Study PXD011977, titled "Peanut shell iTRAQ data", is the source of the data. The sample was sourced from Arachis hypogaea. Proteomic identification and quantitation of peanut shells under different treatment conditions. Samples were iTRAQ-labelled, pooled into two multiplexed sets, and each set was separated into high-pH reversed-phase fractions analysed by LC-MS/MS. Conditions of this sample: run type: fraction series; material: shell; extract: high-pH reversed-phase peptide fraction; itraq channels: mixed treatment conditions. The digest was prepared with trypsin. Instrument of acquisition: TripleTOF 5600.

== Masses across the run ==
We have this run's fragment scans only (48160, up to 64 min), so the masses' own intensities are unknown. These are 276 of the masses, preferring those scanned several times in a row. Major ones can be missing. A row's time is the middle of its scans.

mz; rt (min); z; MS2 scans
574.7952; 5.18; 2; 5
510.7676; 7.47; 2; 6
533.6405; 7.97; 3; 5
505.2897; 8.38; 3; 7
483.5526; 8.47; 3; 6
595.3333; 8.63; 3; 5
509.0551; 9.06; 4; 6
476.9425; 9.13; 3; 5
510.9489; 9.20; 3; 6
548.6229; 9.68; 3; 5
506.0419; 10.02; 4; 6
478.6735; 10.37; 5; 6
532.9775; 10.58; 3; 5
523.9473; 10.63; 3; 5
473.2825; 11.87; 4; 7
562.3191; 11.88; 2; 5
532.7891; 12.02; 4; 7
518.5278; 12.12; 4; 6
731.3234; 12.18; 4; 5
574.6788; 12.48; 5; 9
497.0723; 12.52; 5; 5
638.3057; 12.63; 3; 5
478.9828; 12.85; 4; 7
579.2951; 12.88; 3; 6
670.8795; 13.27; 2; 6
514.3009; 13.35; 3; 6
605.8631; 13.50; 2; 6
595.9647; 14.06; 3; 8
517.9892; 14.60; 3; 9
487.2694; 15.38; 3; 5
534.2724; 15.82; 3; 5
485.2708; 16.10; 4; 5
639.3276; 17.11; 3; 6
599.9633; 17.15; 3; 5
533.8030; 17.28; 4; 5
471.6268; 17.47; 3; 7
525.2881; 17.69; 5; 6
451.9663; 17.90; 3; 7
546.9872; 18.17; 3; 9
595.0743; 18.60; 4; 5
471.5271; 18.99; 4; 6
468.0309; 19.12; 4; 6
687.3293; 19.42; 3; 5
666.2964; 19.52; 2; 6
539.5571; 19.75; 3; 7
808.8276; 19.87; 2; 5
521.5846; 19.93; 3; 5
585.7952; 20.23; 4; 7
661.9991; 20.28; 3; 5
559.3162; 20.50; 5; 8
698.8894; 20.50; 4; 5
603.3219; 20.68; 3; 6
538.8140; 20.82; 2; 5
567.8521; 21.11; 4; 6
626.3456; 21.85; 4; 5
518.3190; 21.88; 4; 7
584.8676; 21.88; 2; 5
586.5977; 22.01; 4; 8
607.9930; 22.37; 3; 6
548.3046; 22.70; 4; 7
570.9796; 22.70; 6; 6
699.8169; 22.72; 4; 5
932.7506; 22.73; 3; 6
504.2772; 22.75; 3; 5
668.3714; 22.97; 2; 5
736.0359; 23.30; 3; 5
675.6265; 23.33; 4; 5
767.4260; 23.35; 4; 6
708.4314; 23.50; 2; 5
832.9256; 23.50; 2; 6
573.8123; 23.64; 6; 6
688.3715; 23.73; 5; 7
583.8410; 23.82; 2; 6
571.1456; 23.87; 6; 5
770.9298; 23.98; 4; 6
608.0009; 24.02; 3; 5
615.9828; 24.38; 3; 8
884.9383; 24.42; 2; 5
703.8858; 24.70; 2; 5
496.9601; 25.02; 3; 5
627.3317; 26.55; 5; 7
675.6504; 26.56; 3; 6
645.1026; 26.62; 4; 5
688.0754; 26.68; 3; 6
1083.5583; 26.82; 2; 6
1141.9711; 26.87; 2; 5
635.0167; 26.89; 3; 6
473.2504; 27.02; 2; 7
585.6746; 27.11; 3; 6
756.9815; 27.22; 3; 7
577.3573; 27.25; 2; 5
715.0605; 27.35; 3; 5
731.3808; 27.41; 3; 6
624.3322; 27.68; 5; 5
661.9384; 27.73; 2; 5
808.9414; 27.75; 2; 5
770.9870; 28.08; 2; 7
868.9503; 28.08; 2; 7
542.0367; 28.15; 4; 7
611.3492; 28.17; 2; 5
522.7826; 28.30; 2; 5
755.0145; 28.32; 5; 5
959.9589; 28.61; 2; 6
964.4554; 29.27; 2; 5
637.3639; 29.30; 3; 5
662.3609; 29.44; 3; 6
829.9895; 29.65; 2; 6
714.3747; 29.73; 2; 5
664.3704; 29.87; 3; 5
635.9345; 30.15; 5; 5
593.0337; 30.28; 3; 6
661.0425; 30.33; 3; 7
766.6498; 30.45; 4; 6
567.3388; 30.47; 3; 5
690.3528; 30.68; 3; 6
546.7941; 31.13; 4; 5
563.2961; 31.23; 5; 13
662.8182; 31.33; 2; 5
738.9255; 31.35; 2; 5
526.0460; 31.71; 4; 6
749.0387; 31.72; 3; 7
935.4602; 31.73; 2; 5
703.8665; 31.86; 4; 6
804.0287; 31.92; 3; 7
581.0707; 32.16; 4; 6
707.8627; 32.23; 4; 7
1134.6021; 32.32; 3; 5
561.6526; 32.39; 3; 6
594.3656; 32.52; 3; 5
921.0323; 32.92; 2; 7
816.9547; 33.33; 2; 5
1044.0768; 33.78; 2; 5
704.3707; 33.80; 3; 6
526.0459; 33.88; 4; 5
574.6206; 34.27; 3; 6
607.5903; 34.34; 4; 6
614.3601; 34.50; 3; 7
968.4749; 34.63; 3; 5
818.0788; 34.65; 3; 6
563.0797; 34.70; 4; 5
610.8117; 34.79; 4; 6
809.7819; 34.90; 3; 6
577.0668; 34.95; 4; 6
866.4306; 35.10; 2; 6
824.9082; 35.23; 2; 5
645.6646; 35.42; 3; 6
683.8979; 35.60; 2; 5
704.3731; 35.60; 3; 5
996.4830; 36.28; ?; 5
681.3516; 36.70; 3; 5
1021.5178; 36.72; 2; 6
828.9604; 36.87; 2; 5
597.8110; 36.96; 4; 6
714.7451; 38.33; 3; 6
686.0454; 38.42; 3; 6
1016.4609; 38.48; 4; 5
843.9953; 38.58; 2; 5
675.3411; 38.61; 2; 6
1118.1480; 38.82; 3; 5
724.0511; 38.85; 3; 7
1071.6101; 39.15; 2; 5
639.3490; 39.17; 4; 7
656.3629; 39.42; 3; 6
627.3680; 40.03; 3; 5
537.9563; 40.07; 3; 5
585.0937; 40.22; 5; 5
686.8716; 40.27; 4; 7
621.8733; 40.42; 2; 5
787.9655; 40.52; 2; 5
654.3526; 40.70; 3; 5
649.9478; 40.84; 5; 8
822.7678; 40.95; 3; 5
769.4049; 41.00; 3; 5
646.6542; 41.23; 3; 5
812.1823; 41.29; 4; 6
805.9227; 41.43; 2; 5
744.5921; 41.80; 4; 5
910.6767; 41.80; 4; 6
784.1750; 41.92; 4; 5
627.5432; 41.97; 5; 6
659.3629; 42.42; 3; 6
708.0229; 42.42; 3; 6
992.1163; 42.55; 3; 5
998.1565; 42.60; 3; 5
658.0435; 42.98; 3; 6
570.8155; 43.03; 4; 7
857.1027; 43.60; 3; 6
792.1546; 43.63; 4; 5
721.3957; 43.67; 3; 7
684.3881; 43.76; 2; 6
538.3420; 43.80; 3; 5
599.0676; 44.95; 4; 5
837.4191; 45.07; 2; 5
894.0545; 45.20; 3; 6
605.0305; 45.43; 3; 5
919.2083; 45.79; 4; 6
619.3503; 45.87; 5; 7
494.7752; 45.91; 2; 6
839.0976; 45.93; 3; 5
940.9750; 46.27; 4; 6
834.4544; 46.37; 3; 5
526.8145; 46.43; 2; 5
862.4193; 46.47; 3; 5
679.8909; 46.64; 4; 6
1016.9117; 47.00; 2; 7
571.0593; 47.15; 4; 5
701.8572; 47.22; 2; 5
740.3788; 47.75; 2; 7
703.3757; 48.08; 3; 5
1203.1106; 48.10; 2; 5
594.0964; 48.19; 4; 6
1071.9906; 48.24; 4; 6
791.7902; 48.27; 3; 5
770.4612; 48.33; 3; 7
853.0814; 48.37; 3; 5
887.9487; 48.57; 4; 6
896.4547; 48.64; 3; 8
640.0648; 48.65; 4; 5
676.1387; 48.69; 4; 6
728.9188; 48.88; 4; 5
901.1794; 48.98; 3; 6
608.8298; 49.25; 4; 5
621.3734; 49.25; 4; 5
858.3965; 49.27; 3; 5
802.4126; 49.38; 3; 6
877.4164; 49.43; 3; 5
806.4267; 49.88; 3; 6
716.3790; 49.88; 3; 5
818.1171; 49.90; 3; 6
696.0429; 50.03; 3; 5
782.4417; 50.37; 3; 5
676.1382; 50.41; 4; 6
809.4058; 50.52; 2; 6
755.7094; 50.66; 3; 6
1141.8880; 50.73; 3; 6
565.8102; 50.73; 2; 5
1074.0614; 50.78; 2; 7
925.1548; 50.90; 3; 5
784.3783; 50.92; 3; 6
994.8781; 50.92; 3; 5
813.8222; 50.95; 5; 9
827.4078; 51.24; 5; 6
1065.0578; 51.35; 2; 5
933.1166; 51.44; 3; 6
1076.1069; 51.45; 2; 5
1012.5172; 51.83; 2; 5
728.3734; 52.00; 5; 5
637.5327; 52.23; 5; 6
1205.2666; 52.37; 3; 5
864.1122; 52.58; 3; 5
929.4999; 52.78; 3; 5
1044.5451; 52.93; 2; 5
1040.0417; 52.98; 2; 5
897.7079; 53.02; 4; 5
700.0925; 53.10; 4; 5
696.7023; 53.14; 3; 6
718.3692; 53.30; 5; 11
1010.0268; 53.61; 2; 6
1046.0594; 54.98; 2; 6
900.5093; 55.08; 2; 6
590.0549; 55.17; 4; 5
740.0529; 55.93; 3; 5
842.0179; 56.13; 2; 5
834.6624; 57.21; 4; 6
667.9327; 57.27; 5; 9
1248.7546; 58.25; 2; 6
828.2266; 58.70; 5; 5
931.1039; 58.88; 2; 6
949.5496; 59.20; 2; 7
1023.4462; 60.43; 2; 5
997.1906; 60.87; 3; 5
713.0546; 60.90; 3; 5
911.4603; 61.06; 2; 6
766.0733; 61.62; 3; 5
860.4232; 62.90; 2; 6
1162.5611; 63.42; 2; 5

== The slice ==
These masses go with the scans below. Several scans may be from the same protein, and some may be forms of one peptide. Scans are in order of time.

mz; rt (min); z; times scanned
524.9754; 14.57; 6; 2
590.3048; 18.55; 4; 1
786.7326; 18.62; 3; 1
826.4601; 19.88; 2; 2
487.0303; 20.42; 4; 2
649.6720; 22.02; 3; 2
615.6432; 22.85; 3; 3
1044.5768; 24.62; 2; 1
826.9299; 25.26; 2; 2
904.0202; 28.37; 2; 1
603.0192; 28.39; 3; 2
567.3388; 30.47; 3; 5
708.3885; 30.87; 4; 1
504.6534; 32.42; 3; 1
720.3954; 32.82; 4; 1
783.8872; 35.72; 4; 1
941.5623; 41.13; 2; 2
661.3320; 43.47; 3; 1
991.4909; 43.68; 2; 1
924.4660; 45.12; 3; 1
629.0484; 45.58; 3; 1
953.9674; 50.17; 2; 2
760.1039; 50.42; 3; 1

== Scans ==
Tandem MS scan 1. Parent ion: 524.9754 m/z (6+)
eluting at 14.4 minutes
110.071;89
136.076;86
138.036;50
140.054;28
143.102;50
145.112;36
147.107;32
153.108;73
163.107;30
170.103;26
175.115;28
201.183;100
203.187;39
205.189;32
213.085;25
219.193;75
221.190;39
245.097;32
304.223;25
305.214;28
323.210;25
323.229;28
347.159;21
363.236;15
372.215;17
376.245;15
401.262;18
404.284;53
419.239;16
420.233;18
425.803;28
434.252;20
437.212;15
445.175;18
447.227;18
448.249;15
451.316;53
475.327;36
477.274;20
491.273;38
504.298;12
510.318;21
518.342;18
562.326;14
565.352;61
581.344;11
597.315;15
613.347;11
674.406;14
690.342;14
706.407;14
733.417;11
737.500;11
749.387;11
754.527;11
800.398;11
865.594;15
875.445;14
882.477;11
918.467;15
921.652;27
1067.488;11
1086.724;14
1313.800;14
Peaks accounted for:
451.32 → y1 +K(itraq8)
565.35 → y2 +N
737.50 → b1 +(itraq8)-K(itraq8)
425.80 → b2(2+) +L
475.33 → b3(2+) +V
1086.72 → b4 +H
921.65 → a3
110.07 → Imm-H
136.08 → Imm-Y
Best hit: (itraq8)-K(itraq8)LVHNIDASK(itraq8)PDYSVNK(itraq8), probability 90%
Protein: Cupin type-1 domain-containing protein (Ahy_A03g010686, A0A445DN63)

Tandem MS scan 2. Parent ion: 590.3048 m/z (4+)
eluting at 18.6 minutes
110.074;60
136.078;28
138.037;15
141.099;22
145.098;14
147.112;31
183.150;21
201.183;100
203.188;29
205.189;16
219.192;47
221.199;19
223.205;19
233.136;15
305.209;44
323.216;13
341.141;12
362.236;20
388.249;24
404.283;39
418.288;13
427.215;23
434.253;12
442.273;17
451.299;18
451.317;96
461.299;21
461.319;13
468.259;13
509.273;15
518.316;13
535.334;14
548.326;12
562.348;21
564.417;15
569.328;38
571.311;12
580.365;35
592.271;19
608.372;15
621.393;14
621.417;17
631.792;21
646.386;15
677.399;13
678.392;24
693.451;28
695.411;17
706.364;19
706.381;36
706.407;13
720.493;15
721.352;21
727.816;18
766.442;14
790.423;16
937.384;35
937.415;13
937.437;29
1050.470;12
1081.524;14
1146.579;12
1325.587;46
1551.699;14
Peaks accounted for:
451.32 → y1 +K(itraq8)
580.37 → y2 +E
693.45 → y3 +L
569.33 → b2 +(itraq8)-TY
706.38 → b3 +H
427.22 → b4(2+) +M(ox)
1081.52 → b6 +ID
1325.59 → b8 +ED
727.82 → b9(2+) +E
1551.70 → b10 +P
562.35 → y2-H2O
1146.58 → b7-CH4SO
678.39 → a3
110.07 → Imm-H
136.08 → Imm-Y
Best hit: (itraq8)-TYHM(ox)IDEDEPILEK(itraq8) via the M+1 peak, probability 99%
Protein: Nucleosome assembly protein (Ahy_A01g001634, A0A445EPA3)

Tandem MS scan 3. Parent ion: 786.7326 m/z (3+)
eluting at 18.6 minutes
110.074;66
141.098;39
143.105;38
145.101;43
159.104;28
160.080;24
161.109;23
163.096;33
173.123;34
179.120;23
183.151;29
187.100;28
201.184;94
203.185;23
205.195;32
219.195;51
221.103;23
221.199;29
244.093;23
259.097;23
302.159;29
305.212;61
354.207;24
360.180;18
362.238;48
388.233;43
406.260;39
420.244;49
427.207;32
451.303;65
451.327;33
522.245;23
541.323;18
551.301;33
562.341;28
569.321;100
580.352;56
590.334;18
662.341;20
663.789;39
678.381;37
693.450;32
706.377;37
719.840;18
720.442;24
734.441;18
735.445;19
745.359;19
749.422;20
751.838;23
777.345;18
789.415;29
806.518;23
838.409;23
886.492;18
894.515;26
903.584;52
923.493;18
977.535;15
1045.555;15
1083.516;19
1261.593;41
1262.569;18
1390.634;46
Peaks accounted for:
451.33 → y1 +K(itraq8)
580.35 → y2 +E
693.45 → y3 +L
806.52 → y4 +I
903.58 → y5 +P
406.26 → b1 +(itraq8)-T
569.32 → b2 +Y
706.38 → b3 +H
427.21 → b4(2+) +M(ox)
562.34 → y2-H2O
789.42 → b4-CH4SO
1261.59 → b8-CH4SO
1390.63 → b9-CH4SO
541.32 → a2
678.38 → a3
110.07 → Imm-H
305.21 → tag ion
Best hit: (itraq8)-TYHM(ox)IDEDEPILEK(itraq8) via the M+1 peak, probability 98%
Protein: Nucleosome assembly protein (Ahy_A01g001634, A0A445EPA3)

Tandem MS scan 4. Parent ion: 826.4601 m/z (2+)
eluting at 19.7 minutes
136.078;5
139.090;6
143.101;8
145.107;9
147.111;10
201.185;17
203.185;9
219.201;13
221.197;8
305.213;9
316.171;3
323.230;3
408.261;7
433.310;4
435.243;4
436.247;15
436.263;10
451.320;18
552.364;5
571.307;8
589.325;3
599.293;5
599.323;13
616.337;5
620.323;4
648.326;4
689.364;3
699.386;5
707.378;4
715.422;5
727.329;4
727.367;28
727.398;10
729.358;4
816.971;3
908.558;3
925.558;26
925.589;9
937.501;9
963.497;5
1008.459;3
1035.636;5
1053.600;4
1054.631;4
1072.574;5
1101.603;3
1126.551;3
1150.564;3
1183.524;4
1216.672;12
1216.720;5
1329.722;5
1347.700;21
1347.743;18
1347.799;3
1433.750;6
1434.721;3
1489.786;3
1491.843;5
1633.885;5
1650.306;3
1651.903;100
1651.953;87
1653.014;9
Peaks accounted for:
451.32 → y1 +K(itraq8)
552.36 → y2 +T
715.42 → y3 +Y
925.56 → y5 +PL
1053.60 → y6 +Q
1216.67 → y7 +Y
436.25 → b1 +(itraq8)-M
599.32 → b2 +Y
727.37 → b3 +Q
937.50 → b5 +PL
408.26 → a1
571.31 → a2
699.39 → a3
136.08 → Imm-Y
Best hit: (itraq8)-MYQPLYTK(itraq8), probability 99%
Protein: Nucleosome assembly protein (Ahy_A01g001634, A0A445EPA3)

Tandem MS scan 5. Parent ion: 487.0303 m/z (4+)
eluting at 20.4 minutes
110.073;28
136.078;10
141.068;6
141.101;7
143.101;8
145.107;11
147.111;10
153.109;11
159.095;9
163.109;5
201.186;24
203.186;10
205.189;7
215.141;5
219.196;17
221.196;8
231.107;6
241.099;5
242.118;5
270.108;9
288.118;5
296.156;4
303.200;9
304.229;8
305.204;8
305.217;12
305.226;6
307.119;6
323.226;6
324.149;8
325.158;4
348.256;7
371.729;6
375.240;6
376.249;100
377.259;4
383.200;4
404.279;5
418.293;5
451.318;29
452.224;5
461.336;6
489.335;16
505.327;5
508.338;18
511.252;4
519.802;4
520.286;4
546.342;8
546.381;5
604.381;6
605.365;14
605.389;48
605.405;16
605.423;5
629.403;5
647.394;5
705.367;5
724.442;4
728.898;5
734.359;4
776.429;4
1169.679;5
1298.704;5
Peaks accounted for:
451.32 → y1 +K(itraq8)
508.34 → y2 +G
605.39 → y3 +P
303.20 → y3(2+)
371.73 → y4(2+) +H
1169.68 → y7 +IQW
1298.70 → y8 +E
728.90 → y10(2+) +GT
376.25 → b1 +(itraq8)-A
489.34 → b2 +I
647.39 → b4 +GT
724.44 → y4-H2O
520.29 → y6-NH3(2+)
776.43 → y11-H2O(2+)
629.40 → b4-H2O
348.26 → a1
461.34 → a2
270.11 → GTE-H2O internal
288.12 → GTE internal
110.07 → Imm-H
Best hit: (itraq8)-AIGTEIQWHPGK(itraq8), probability 99%
Protein: Nucleosome assembly protein (Ahy_A01g001634, A0A445EPA3)

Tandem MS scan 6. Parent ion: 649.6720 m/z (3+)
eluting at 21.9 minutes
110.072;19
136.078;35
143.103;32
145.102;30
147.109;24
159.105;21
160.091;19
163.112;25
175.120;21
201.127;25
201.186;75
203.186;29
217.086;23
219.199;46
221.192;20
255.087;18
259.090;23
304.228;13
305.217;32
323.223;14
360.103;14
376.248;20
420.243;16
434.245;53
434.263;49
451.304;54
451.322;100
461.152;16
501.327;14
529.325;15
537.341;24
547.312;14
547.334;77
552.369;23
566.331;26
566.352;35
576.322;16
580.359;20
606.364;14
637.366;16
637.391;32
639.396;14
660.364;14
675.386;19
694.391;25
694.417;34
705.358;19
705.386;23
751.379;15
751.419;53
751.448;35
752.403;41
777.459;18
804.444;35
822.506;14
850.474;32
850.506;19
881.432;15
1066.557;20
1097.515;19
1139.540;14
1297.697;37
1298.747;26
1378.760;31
Peaks accounted for:
451.32 → y1 +K(itraq8)
566.35 → y2 +D
637.39 → y3 +A
752.40 → y4 +D
1097.52 → y7 +TDE
434.26 → b1 +(itraq8)-E
547.33 → b2 +I
694.42 → b3 +F
751.42 → b4 +G
850.51 → b5 +V
1066.56 → b7 +TD
529.33 → b2-H2O
822.51 → a5
305.22 → tag ion
Best hit: (itraq8)-EIFGVTDEDADK(itraq8), probability 99%
Protein: Armadillo-like repeats domain-containing protein (Ahy_A08g040696, A0A445BZZ7)

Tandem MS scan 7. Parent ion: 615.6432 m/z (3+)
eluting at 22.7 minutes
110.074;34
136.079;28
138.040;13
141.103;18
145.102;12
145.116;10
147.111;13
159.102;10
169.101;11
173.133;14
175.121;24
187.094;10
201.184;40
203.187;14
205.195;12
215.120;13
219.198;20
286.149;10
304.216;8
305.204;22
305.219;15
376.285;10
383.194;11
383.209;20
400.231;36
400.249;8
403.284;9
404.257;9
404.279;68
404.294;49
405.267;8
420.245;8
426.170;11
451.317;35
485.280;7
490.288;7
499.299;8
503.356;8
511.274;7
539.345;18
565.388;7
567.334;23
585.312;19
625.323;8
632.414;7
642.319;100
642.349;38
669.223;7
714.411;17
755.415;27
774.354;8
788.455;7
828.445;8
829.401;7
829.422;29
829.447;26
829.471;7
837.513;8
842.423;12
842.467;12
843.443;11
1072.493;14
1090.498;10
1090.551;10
Peaks accounted for: -
Best hit: unassigned

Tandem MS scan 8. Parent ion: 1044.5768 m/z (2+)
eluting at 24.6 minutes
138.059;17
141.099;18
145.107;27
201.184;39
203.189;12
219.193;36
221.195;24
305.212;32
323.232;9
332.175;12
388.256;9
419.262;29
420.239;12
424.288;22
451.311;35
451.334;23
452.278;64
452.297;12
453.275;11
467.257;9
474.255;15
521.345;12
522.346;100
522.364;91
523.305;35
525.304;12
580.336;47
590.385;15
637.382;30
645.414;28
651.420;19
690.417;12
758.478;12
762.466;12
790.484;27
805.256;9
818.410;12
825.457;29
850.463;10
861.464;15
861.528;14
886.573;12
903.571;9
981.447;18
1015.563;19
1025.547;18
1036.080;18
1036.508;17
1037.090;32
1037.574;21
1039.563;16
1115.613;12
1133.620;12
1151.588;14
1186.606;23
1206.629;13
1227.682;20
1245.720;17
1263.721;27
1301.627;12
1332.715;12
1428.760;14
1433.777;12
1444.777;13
Peaks accounted for:
451.31 → y1 +K(itraq8)
522.36 → y2 +A
637.38 → y3 +N(deam)
825.46 → y5 +ST
1227.68 → y9
452.28 → b1 +(itraq8)-F
580.34 → b3 +AG
790.48 → b5 +PL
861.53 → b6 +A
1263.72 → b10
1245.72 → b10-H2O
1433.78 → b12-H2O
424.29 → a1
1036.08 → precursor-NH3(2+)
305.21 → tag ion
Best hit: (itraq8)-FAGPLATTSISTN(deam)AK(itraq8), probability 99%
Protein: Plastid lipid-associated protein/fibrillin conserved domain-containing protein (Ahy_A04g021162, A0A445DJV5)

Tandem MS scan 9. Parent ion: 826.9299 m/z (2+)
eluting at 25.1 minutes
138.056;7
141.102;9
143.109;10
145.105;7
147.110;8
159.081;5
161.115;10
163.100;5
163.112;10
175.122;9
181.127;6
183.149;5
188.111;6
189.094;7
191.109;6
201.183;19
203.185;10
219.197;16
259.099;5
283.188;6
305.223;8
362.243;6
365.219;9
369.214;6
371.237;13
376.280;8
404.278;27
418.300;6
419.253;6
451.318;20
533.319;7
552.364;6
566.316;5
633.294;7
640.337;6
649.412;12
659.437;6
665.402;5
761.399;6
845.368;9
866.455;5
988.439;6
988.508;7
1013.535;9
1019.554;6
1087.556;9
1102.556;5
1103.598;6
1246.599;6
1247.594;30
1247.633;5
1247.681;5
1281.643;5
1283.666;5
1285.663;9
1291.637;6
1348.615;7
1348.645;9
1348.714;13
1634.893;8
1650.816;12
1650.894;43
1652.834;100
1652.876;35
Peaks accounted for:
175.12 → y1 +R
371.24 → y3 +VP
640.34 → y6 +PGD
1087.56 → y10
1291.64 → y12 +GF
419.25 → b2 +(itraq8)-GG
566.32 → b3 +F
665.40 → b4 +V
866.46 → b6 +SN
1013.54 → b7 +F
Best hit: (itraq8)-GGFVSNFPGDVPR, probability 90%
Protein: protein-serine/threonine phosphatase (Ahy_B03g066170, A0A445A3G6)

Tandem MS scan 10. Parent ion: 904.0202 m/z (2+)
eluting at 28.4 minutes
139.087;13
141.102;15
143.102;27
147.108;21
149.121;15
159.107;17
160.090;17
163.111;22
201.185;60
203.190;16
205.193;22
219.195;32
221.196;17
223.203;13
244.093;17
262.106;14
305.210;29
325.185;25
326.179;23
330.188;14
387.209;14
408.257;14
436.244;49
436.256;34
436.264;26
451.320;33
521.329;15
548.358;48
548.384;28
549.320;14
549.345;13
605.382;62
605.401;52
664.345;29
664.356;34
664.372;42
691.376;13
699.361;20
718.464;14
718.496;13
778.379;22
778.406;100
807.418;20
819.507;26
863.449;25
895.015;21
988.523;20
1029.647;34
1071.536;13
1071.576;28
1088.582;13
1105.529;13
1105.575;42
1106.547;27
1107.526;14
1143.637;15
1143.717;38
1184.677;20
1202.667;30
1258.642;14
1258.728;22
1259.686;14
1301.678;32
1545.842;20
Peaks accounted for:
451.32 → y1 +K(itraq8)
605.40 → y3 +GP
718.46 → y4 +L
1029.65 → y7 +PLT
1143.72 → y8 +N
1258.73 → y9 +D
436.26 → b1 +(itraq8)-M
549.35 → b2 +I
664.37 → b3 +D
778.41 → b4 +N
1202.67 → b8
1259.69 → b9 +G
1071.58 → b7-H2O
1184.68 → b8-H2O
408.26 → a1
895.02 → precursor-H2O(2+)
325.19 → NPL internal
Best hit: (itraq8)-MIDNPLTLGPK(itraq8), probability 99%
Protein: Dirigent protein (Ahy_B02g061375, A0A445AKX5)

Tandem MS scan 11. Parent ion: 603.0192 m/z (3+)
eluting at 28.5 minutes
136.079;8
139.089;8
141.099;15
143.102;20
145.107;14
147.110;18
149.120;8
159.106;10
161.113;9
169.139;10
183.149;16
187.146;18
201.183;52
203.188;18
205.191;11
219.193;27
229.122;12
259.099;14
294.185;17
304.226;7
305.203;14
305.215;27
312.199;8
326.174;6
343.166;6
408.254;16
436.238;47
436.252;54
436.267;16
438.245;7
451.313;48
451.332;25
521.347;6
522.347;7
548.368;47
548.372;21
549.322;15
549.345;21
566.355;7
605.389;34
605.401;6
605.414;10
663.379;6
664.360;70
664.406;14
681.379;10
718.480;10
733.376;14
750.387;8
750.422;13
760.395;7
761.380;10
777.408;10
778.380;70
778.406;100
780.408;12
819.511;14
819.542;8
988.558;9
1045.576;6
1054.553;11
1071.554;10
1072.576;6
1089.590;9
The same neutral mass as scan 10, at another charge and at about the same time. Shared peaks include that scan's b1, b2, b3, b4, y1, y3 and y4.
Peaks accounted for:
451.31 → y1 +K(itraq8)
548.37 → y2 +P
605.39 → y3 +G
718.48 → y4 +L
819.51 → y5 +T
436.25 → b1 +(itraq8)-M
549.35 → b2 +I
664.36 → b3 +D
778.41 → b4 +N
988.56 → b6 +PL
1089.59 → b7 +T
760.40 → b4-H2O
761.38 → b4-NH3
1072.58 → b7-NH3
408.25 → a1
521.35 → a2
Best hit: (itraq8)-MIDNPLTLGPK(itraq8), probability 99%
Protein: Dirigent protein (Ahy_B02g061375, A0A445AKX5)

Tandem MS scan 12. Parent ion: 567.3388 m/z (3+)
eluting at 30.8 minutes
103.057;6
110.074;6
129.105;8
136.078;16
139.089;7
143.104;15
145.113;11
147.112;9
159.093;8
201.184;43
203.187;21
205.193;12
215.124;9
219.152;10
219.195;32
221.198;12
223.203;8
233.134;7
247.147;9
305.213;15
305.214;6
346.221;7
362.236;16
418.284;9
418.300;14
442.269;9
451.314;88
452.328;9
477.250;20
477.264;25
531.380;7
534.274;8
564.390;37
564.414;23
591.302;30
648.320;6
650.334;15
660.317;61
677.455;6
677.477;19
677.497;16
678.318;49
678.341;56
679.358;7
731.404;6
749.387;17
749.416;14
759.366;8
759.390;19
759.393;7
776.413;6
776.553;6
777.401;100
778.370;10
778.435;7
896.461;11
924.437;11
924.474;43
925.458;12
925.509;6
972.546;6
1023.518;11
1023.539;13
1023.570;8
Peaks accounted for:
451.31 → y1 +K(itraq8)
677.48 → y3 +LI
776.55 → y4 +V
362.24 → b1 +(itraq8)-G
477.26 → b2 +D
534.27 → b3 +G
591.30 → b4 +G
678.34 → b5 +S
777.40 → b6 +V
924.47 → b7 +F
1023.54 → b8 +V
660.32 → b5-H2O
759.39 → b6-H2O
305.21 → tag ion
Best hit: (itraq8)-GDGGSVFVLIK(itraq8), probability 99%
Protein: Plastid lipid-associated protein/fibrillin conserved domain-containing protein (Ahy_A04g021162, A0A445DJV5)

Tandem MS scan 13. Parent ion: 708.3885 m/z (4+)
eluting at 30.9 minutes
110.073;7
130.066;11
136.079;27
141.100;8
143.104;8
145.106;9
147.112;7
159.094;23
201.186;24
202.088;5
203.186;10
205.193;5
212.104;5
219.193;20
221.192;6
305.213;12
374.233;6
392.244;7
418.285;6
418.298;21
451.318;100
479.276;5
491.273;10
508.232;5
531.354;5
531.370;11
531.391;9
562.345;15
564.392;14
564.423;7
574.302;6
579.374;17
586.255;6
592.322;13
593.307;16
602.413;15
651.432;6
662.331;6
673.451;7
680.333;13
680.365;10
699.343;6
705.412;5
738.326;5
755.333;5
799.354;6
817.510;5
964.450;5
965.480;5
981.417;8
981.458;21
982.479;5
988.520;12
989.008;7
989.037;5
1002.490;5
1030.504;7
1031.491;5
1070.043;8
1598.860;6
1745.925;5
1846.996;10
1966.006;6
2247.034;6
Peaks accounted for:
451.32 → y1 +K(itraq8)
579.37 → y2 +Q
418.30 → b1 +(itraq8)-L
531.39 → b2 +I
602.41 → b3 +A
673.45 → b4 +A
817.51 → b6 +SG
1598.86 → b13
1745.93 → b14 +F
1847.00 → b15 +T
988.52 → b16(2+) +E
1070.04 → b17(2+) +Y
562.35 → y2-NH3
136.08 → Imm-Y
305.21 → tag ion
Best hit: (itraq8)-LIAASGEPGDRVQFTEYIQK(itraq8), probability 99%
Protein: Proteasome subunit beta (Ahy_B03g065046, A0A445A0P3)

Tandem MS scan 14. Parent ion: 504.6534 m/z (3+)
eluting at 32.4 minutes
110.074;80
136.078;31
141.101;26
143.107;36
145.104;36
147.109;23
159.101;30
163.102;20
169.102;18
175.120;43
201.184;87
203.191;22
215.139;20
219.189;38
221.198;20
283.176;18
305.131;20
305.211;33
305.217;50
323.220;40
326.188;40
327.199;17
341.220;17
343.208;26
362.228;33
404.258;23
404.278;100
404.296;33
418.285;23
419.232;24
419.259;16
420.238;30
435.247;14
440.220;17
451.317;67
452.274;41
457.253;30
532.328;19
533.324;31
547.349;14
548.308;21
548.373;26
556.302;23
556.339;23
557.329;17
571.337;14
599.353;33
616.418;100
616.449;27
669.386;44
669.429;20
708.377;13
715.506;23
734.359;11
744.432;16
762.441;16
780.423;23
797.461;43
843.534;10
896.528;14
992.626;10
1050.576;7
Peaks accounted for:
175.12 → y1 +R
343.21 → y3 +PA
457.25 → y4 +N
797.46 → y7 +QIV
896.53 → y8 +V
404.28 → b1 +(itraq8)-V
715.51 → b4 +VLV
326.19 → y3-NH3
440.22 → y4-NH3
780.42 → y7-NH3
305.21 → tag ion
Best hit: (itraq8)-VVLVQIVNPAR, probability 99%
Protein: alpha,alpha-trehalose-phosphate synthase (UDP-forming) (Ahy_A05g025334, A0A445D852)

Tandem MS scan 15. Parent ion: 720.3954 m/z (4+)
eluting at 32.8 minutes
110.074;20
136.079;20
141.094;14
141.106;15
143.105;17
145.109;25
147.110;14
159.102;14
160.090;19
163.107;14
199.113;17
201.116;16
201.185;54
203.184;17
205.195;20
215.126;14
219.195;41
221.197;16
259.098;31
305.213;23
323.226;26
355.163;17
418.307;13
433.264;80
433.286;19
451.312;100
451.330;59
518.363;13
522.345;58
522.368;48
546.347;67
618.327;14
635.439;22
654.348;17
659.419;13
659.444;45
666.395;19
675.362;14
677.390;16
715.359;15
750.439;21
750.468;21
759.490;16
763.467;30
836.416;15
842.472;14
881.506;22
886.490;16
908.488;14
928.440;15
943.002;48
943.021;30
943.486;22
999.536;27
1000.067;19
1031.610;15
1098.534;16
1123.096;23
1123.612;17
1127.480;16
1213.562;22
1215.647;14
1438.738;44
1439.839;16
Peaks accounted for:
451.31 → y1 +K(itraq8)
522.35 → y2 +A
635.44 → y3 +L
750.47 → y4 +D
881.51 → y5 +M
433.26 → b1 +(itraq8)-Q
546.35 → b2 +I
659.44 → b3 +I
1031.61 → b7
842.47 → b13(2+)
943.00 → b15(2+) +SN
999.54 → b16(2+) +L
518.36 → a2
305.21 → tag ion
Best hit: (itraq8)-QIIVSADDGIRPNSNLMDLAK(itraq8), probability 99%
Protein: acetyl-CoA C-acyltransferase (Ahy_A02g007440, A0A445EC89)

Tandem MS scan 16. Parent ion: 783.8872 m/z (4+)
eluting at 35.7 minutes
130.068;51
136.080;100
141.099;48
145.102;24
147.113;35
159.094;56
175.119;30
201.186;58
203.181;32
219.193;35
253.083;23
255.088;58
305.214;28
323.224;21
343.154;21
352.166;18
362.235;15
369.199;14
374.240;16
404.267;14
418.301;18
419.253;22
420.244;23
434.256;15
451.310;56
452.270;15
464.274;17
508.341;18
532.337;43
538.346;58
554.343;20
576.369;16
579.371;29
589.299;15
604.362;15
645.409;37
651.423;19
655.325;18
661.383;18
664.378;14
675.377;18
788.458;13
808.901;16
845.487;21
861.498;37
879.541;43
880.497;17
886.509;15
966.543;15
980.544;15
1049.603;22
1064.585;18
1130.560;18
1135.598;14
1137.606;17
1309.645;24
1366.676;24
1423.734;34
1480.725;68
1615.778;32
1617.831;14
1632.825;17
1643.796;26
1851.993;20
Peaks accounted for:
451.31 → y1 +K(itraq8)
538.35 → y2 +S
651.42 → y3 +L
532.34 → b2 +(itraq8)-RA
661.38 → b3 +E
861.50 → b5 +TV
1137.61 → b7 +FE
1309.65 → b9 +GD
655.33 → b9(2+)
1366.68 → b10 +G
1480.73 → b12 +GG
1643.80 → b13 +Y
589.30 → b8-NH3(2+)
1615.78 → a13
159.09 → Imm-W
Best hit: (itraq8)-RAETVFEGDGGGYYAWSSPM(ox)LSK(itraq8), probability 95%; (itraq8)-RAETVFEGDGGGYYAW(ox)SSPMLSK(itraq8), probability 5%
Protein: Cupin type-1 domain-containing protein (Ahy_A03g010686, A0A445DN63)

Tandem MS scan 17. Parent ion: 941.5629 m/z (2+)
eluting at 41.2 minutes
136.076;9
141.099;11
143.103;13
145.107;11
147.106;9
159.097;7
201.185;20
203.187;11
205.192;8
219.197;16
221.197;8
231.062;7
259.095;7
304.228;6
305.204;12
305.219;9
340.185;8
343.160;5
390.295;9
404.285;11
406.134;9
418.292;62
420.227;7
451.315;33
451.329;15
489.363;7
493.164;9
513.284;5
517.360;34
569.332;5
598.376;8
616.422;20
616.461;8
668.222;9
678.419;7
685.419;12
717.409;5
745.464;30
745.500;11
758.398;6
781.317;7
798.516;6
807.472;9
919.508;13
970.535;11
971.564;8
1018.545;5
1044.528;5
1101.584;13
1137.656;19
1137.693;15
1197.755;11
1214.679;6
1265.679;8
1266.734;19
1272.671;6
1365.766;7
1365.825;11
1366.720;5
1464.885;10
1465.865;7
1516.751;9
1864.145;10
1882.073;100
Peaks accounted for:
451.32 → y1 +K(itraq8)
598.38 → y2 +F
685.42 → y3 +S
798.52 → y4 +L
1137.69 → y7 +PEI
569.33 → y7(2+)
1266.73 → y8 +E
1365.77 → y9 +V
1464.89 → y10 +V
418.29 → b1 +(itraq8)-I
517.36 → b2 +V
616.42 → b3 +V
745.46 → b4 +E
971.56 → b6 +PE
1197.76 → b8 +IL
390.30 → a1
489.36 → a2
340.19 → PEI internal
Best hit: (itraq8)-IVVEPEILSFK(itraq8), probability 99%
Protein: Subtilisin-like protease SBT1.7 (Ahy_A08g038924, A0A445BUN6)

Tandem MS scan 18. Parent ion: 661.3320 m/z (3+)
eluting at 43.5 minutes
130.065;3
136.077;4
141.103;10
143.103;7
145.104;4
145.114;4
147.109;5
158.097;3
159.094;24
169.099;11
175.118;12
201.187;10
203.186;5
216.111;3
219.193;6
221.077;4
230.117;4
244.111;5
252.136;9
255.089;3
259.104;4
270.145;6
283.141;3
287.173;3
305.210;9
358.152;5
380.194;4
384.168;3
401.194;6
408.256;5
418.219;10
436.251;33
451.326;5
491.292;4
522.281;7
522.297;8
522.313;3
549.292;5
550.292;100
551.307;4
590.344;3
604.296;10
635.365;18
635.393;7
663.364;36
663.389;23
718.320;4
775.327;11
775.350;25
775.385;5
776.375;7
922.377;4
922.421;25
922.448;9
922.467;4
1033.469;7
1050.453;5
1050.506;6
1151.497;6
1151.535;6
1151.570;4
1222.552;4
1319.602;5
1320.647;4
Peaks accounted for:
175.12 → y1 +R
418.22 → y3 +GW
604.30 → y4 +W
775.35 → y6 +GN
922.42 → y7 +F
1050.51 → y8 +Q
1151.54 → y9 +T
1222.55 → y10 +A
1319.60 → y11 +P
436.25 → b1 +(itraq8)-M
550.29 → b2 +N
663.39 → b3 +I
401.19 → y3-NH3
1033.47 → y8-NH3
408.26 → a1
522.30 → a2
635.39 → a3
270.15 → PAT internal
358.15 → GNW internal
159.09 → Imm-W
305.21 → tag ion
Best hit: (itraq8)-MNIPATQFGNWGWR, probability 99%
Protein: 4-alpha-glucanotransferase (Ahy_A10g048682, A0A445B5M7)

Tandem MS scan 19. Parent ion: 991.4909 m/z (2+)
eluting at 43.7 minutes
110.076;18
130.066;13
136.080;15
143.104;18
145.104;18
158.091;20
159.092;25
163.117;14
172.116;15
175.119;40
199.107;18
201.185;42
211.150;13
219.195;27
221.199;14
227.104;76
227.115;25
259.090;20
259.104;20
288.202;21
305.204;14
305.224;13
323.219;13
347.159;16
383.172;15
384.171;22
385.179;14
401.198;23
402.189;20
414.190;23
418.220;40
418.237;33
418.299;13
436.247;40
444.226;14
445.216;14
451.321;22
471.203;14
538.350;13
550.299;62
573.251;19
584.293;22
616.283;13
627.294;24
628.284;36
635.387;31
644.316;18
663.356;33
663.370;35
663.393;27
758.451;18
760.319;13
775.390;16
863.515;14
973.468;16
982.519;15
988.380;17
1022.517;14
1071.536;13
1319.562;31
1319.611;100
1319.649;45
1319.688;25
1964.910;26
The same neutral mass as scan 18, in a different charge state and at about the same time. Recurring here: scan 18's b1, b2, y1, y3 and y11.
Peaks accounted for:
175.12 → y1 +R
418.22 → y3 +GW
1319.61 → y11
436.25 → b1 +(itraq8)-M
550.30 → b2 +N
663.37 → b3 +I
158.09 → y1-NH3
401.20 → y3-NH3
635.39 → a3
159.09 → Imm-W
Best hit: (itraq8)-MNIPATQFGNWGWR, probability 90%
Protein: 4-alpha-glucanotransferase (Ahy_A10g048682, A0A445B5M7)

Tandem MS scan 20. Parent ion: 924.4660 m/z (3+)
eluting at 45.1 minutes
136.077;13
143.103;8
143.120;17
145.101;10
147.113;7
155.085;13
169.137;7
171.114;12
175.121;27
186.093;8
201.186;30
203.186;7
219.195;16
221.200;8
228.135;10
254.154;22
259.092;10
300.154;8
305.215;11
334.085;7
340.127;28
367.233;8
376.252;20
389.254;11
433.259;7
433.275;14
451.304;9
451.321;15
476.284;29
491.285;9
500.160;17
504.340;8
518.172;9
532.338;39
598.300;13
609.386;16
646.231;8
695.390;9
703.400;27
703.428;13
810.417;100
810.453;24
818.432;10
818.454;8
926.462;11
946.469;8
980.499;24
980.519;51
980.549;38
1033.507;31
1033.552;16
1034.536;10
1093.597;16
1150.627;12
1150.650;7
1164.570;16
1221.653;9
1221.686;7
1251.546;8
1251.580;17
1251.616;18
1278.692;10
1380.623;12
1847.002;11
Peaks accounted for:
175.12 → y1 +R
389.25 → y3 +TI
476.28 → y4 +S
703.40 → y6 +NI
818.43 → y7 +D
1033.51 → y9 +SQ
1164.57 → y10 +M
1251.62 → y11 +S
1380.62 → y12 +E
376.25 → b1 +(itraq8)-A
433.28 → b2 +G
532.34 → b3 +V
695.39 → b4 +Y
810.42 → b5 +D
980.55 → b7 +IG
1150.65 → b9 +IG
1221.69 → b10 +A
1278.69 → b11 +G
504.34 → a3
171.11 → IG internal
228.14 → NI internal
300.15 → GLE internal
136.08 → Imm-Y
305.22 → tag ion
Best hit: (itraq8)-AGVYDIGIGAGLESMSQDNISTIR, probability 99%
Protein: acetyl-CoA C-acyltransferase (Ahy_A02g007440, A0A445EC89)

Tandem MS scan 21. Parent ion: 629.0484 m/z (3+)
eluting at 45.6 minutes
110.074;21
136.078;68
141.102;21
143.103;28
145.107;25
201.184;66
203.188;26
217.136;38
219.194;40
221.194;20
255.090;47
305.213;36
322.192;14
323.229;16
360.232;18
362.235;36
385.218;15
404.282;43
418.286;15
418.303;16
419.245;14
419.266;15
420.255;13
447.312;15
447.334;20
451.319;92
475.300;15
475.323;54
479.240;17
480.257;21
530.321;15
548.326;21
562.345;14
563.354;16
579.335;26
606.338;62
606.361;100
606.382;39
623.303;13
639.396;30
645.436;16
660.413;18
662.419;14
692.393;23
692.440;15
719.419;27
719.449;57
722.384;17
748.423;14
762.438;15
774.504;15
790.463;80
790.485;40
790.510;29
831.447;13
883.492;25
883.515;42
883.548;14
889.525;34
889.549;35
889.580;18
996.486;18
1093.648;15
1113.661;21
Peaks accounted for:
451.32 → y1 +K(itraq8)
639.40 → y3 +TS
883.52 → y5 +PF
362.24 → b1 +(itraq8)-G
475.32 → b2 +L
606.36 → b3 +M
719.45 → b4 +I
790.49 → b5 +A
889.55 → b6 +V
385.22 → y4-NH3(2+)
305.21 → tag ion
Best hit: (itraq8)-GLMIAVIPFTSK(itraq8), probability 99%
Protein: CCR4-NOT transcription complex subunit (Ahy_A02g009473, A0A445EHC9)

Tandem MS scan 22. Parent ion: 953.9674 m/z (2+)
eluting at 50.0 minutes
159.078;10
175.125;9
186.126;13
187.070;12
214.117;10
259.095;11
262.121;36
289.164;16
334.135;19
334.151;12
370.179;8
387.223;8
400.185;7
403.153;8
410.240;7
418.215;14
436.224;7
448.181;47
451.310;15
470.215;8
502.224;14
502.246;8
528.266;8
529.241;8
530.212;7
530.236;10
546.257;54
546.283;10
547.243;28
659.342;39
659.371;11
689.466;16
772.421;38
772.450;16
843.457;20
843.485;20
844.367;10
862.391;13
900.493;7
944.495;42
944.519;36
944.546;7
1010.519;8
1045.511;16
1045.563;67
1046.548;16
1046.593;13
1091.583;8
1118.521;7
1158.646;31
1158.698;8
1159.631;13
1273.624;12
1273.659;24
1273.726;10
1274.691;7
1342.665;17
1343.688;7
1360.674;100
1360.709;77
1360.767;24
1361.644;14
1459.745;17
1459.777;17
Peaks accounted for:
289.16 → y2 +NR
546.26 → y4 +QE
659.34 → y5 +I
772.42 → y6 +L
843.46 → y7 +A
944.52 → y8 +T
1045.56 → y9 +T
1158.65 → y10 +L
1273.66 → y11 +D
1360.71 → y12 +S
1459.78 → y13 +V
187.07 → b2 +DA
334.14 → b3 +F
448.18 → b4 +N
547.24 → b5 +V
862.39 → b8 +SDL
529.24 → b5-H2O
1118.52 → b11-NH3
1343.69 → b13-H2O
159.08 → a2
214.12 → NV internal
387.22 → LTTA internal
Best hit: DAFNVSDLTTALIQENR, probability 99%
Protein: Nucleosome assembly protein (Ahy_A01g001634, A0A445EPA3)

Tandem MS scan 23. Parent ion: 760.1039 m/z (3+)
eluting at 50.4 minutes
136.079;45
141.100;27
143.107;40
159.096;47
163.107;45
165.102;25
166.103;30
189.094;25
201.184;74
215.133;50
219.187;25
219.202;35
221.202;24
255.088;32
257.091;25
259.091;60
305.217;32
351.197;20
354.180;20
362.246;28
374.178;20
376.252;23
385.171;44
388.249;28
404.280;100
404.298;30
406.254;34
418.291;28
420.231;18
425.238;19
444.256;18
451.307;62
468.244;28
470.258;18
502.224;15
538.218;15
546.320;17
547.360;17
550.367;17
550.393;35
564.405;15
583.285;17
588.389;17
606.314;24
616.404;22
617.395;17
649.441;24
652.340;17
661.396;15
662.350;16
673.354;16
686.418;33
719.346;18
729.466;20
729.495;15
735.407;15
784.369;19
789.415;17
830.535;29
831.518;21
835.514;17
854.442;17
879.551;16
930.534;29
Peaks accounted for:
550.39 → y2 +VK(itraq8)
879.55 → y5 +TEV
404.28 → b1 +(itraq8)-V
686.42 → b4 +PNA
930.53 → b6 +PF
Best hit: (itraq8)-VPNAPFEQLVTEVVK(itraq8), probability 90%
Protein: AT hook motif-containing protein (Ahy_B01g052368, A0A445APE9)

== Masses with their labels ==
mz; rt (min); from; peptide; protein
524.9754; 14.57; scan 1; (itraq8)-K(itraq8)LVHNIDASK(itraq8)PDYSVNK(itraq8); Cupin type-1 domain-containing protein (A0A445DN63)
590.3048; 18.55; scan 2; (itraq8)-TYHM(ox)IDEDEPILEK(itraq8) via the M+1 peak; Nucleosome assembly protein (A0A445EPA3)
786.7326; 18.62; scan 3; (itraq8)-TYHM(ox)IDEDEPILEK(itraq8) via the M+1 peak; Nucleosome assembly protein (A0A445EPA3)
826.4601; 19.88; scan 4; (itraq8)-MYQPLYTK(itraq8); Nucleosome assembly protein (A0A445EPA3)
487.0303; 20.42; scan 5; (itraq8)-AIGTEIQWHPGK(itraq8); Nucleosome assembly protein (A0A445EPA3)
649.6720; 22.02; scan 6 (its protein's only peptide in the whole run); (itraq8)-EIFGVTDEDADK(itraq8); Armadillo-like repeats domain-containing protein (A0A445BZZ7) (rests on one peptide)
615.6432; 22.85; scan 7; not assigned; -
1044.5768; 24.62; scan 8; (itraq8)-FAGPLATTSISTN(deam)AK(itraq8); Plastid lipid-associated protein/fibrillin conserved domain-containing protein (A0A445DJV5)
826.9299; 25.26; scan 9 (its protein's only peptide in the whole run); (itraq8)-GGFVSNFPGDVPR; protein-serine/threonine phosphatase (A0A445A3G6) (rests on one peptide)
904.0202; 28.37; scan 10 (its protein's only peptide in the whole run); (itraq8)-MIDNPLTLGPK(itraq8); Dirigent protein (A0A445AKX5) (rests on one peptide)
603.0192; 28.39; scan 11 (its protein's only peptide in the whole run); (itraq8)-MIDNPLTLGPK(itraq8); Dirigent protein (A0A445AKX5) (rests on one peptide)
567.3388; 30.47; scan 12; (itraq8)-GDGGSVFVLIK(itraq8); Plastid lipid-associated protein/fibrillin conserved domain-containing protein (A0A445DJV5)
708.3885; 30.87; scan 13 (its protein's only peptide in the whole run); (itraq8)-LIAASGEPGDRVQFTEYIQK(itraq8); Proteasome subunit beta (A0A445A0P3) (rests on one peptide)
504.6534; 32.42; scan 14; (itraq8)-VVLVQIVNPAR; alpha,alpha-trehalose-phosphate synthase (UDP-forming) (A0A445D852)
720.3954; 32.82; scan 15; (itraq8)-QIIVSADDGIRPNSNLMDLAK(itraq8); acetyl-CoA C-acyltransferase (A0A445EC89)
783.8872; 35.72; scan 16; (itraq8)-RAETVFEGDGGGYYAWSSPM(ox)LSK(itraq8) (site uncertain); Cupin type-1 domain-containing protein (A0A445DN63)
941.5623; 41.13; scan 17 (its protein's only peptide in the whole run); (itraq8)-IVVEPEILSFK(itraq8); Subtilisin-like protease SBT1.7 (A0A445BUN6) (rests on one peptide)
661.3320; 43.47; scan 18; (itraq8)-MNIPATQFGNWGWR; 4-alpha-glucanotransferase (A0A445B5M7)
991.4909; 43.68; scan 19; (itraq8)-MNIPATQFGNWGWR; 4-alpha-glucanotransferase (A0A445B5M7)
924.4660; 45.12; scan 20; (itraq8)-AGVYDIGIGAGLESMSQDNISTIR; acetyl-CoA C-acyltransferase (A0A445EC89)
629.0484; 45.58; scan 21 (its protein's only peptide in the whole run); (itraq8)-GLMIAVIPFTSK(itraq8); CCR4-NOT transcription complex subunit (A0A445EHC9) (rests on one peptide)
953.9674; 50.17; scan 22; DAFNVSDLTTALIQENR; Nucleosome assembly protein (A0A445EPA3)
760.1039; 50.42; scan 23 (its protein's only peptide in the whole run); (itraq8)-VPNAPFEQLVTEVVK(itraq8); AT hook motif-containing protein (A0A445APE9) (rests on one peptide)

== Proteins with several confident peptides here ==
- Scans 1 and 16: 2 peptides of Cupin type-1 domain-containing protein (Ahy_A03g010686, A0A445DN63). These scans cover residues 68-90 and 247-263 of its 416 residues.
- Scans 2, 3, 4, 5 and 22: 4 peptides of Nucleosome assembly protein (Ahy_A01g001634, A0A445EPA3). These scans cover residues 6-22, 86-93 and 186-211 of its 357 residues.
- Scans 8 and 12: 2 peptides of Plastid lipid-associated protein/fibrillin conserved domain-containing protein (Ahy_A04g021162, A0A445DJV5). These scans cover residues 183-197 and 293-303 of its 310 residues.
- Scans 15 and 20: 2 peptides of acetyl-CoA C-acyltransferase (Ahy_A02g007440, A0A445EC89). These scans cover residues 159-182 and 260-280 of its 443 residues.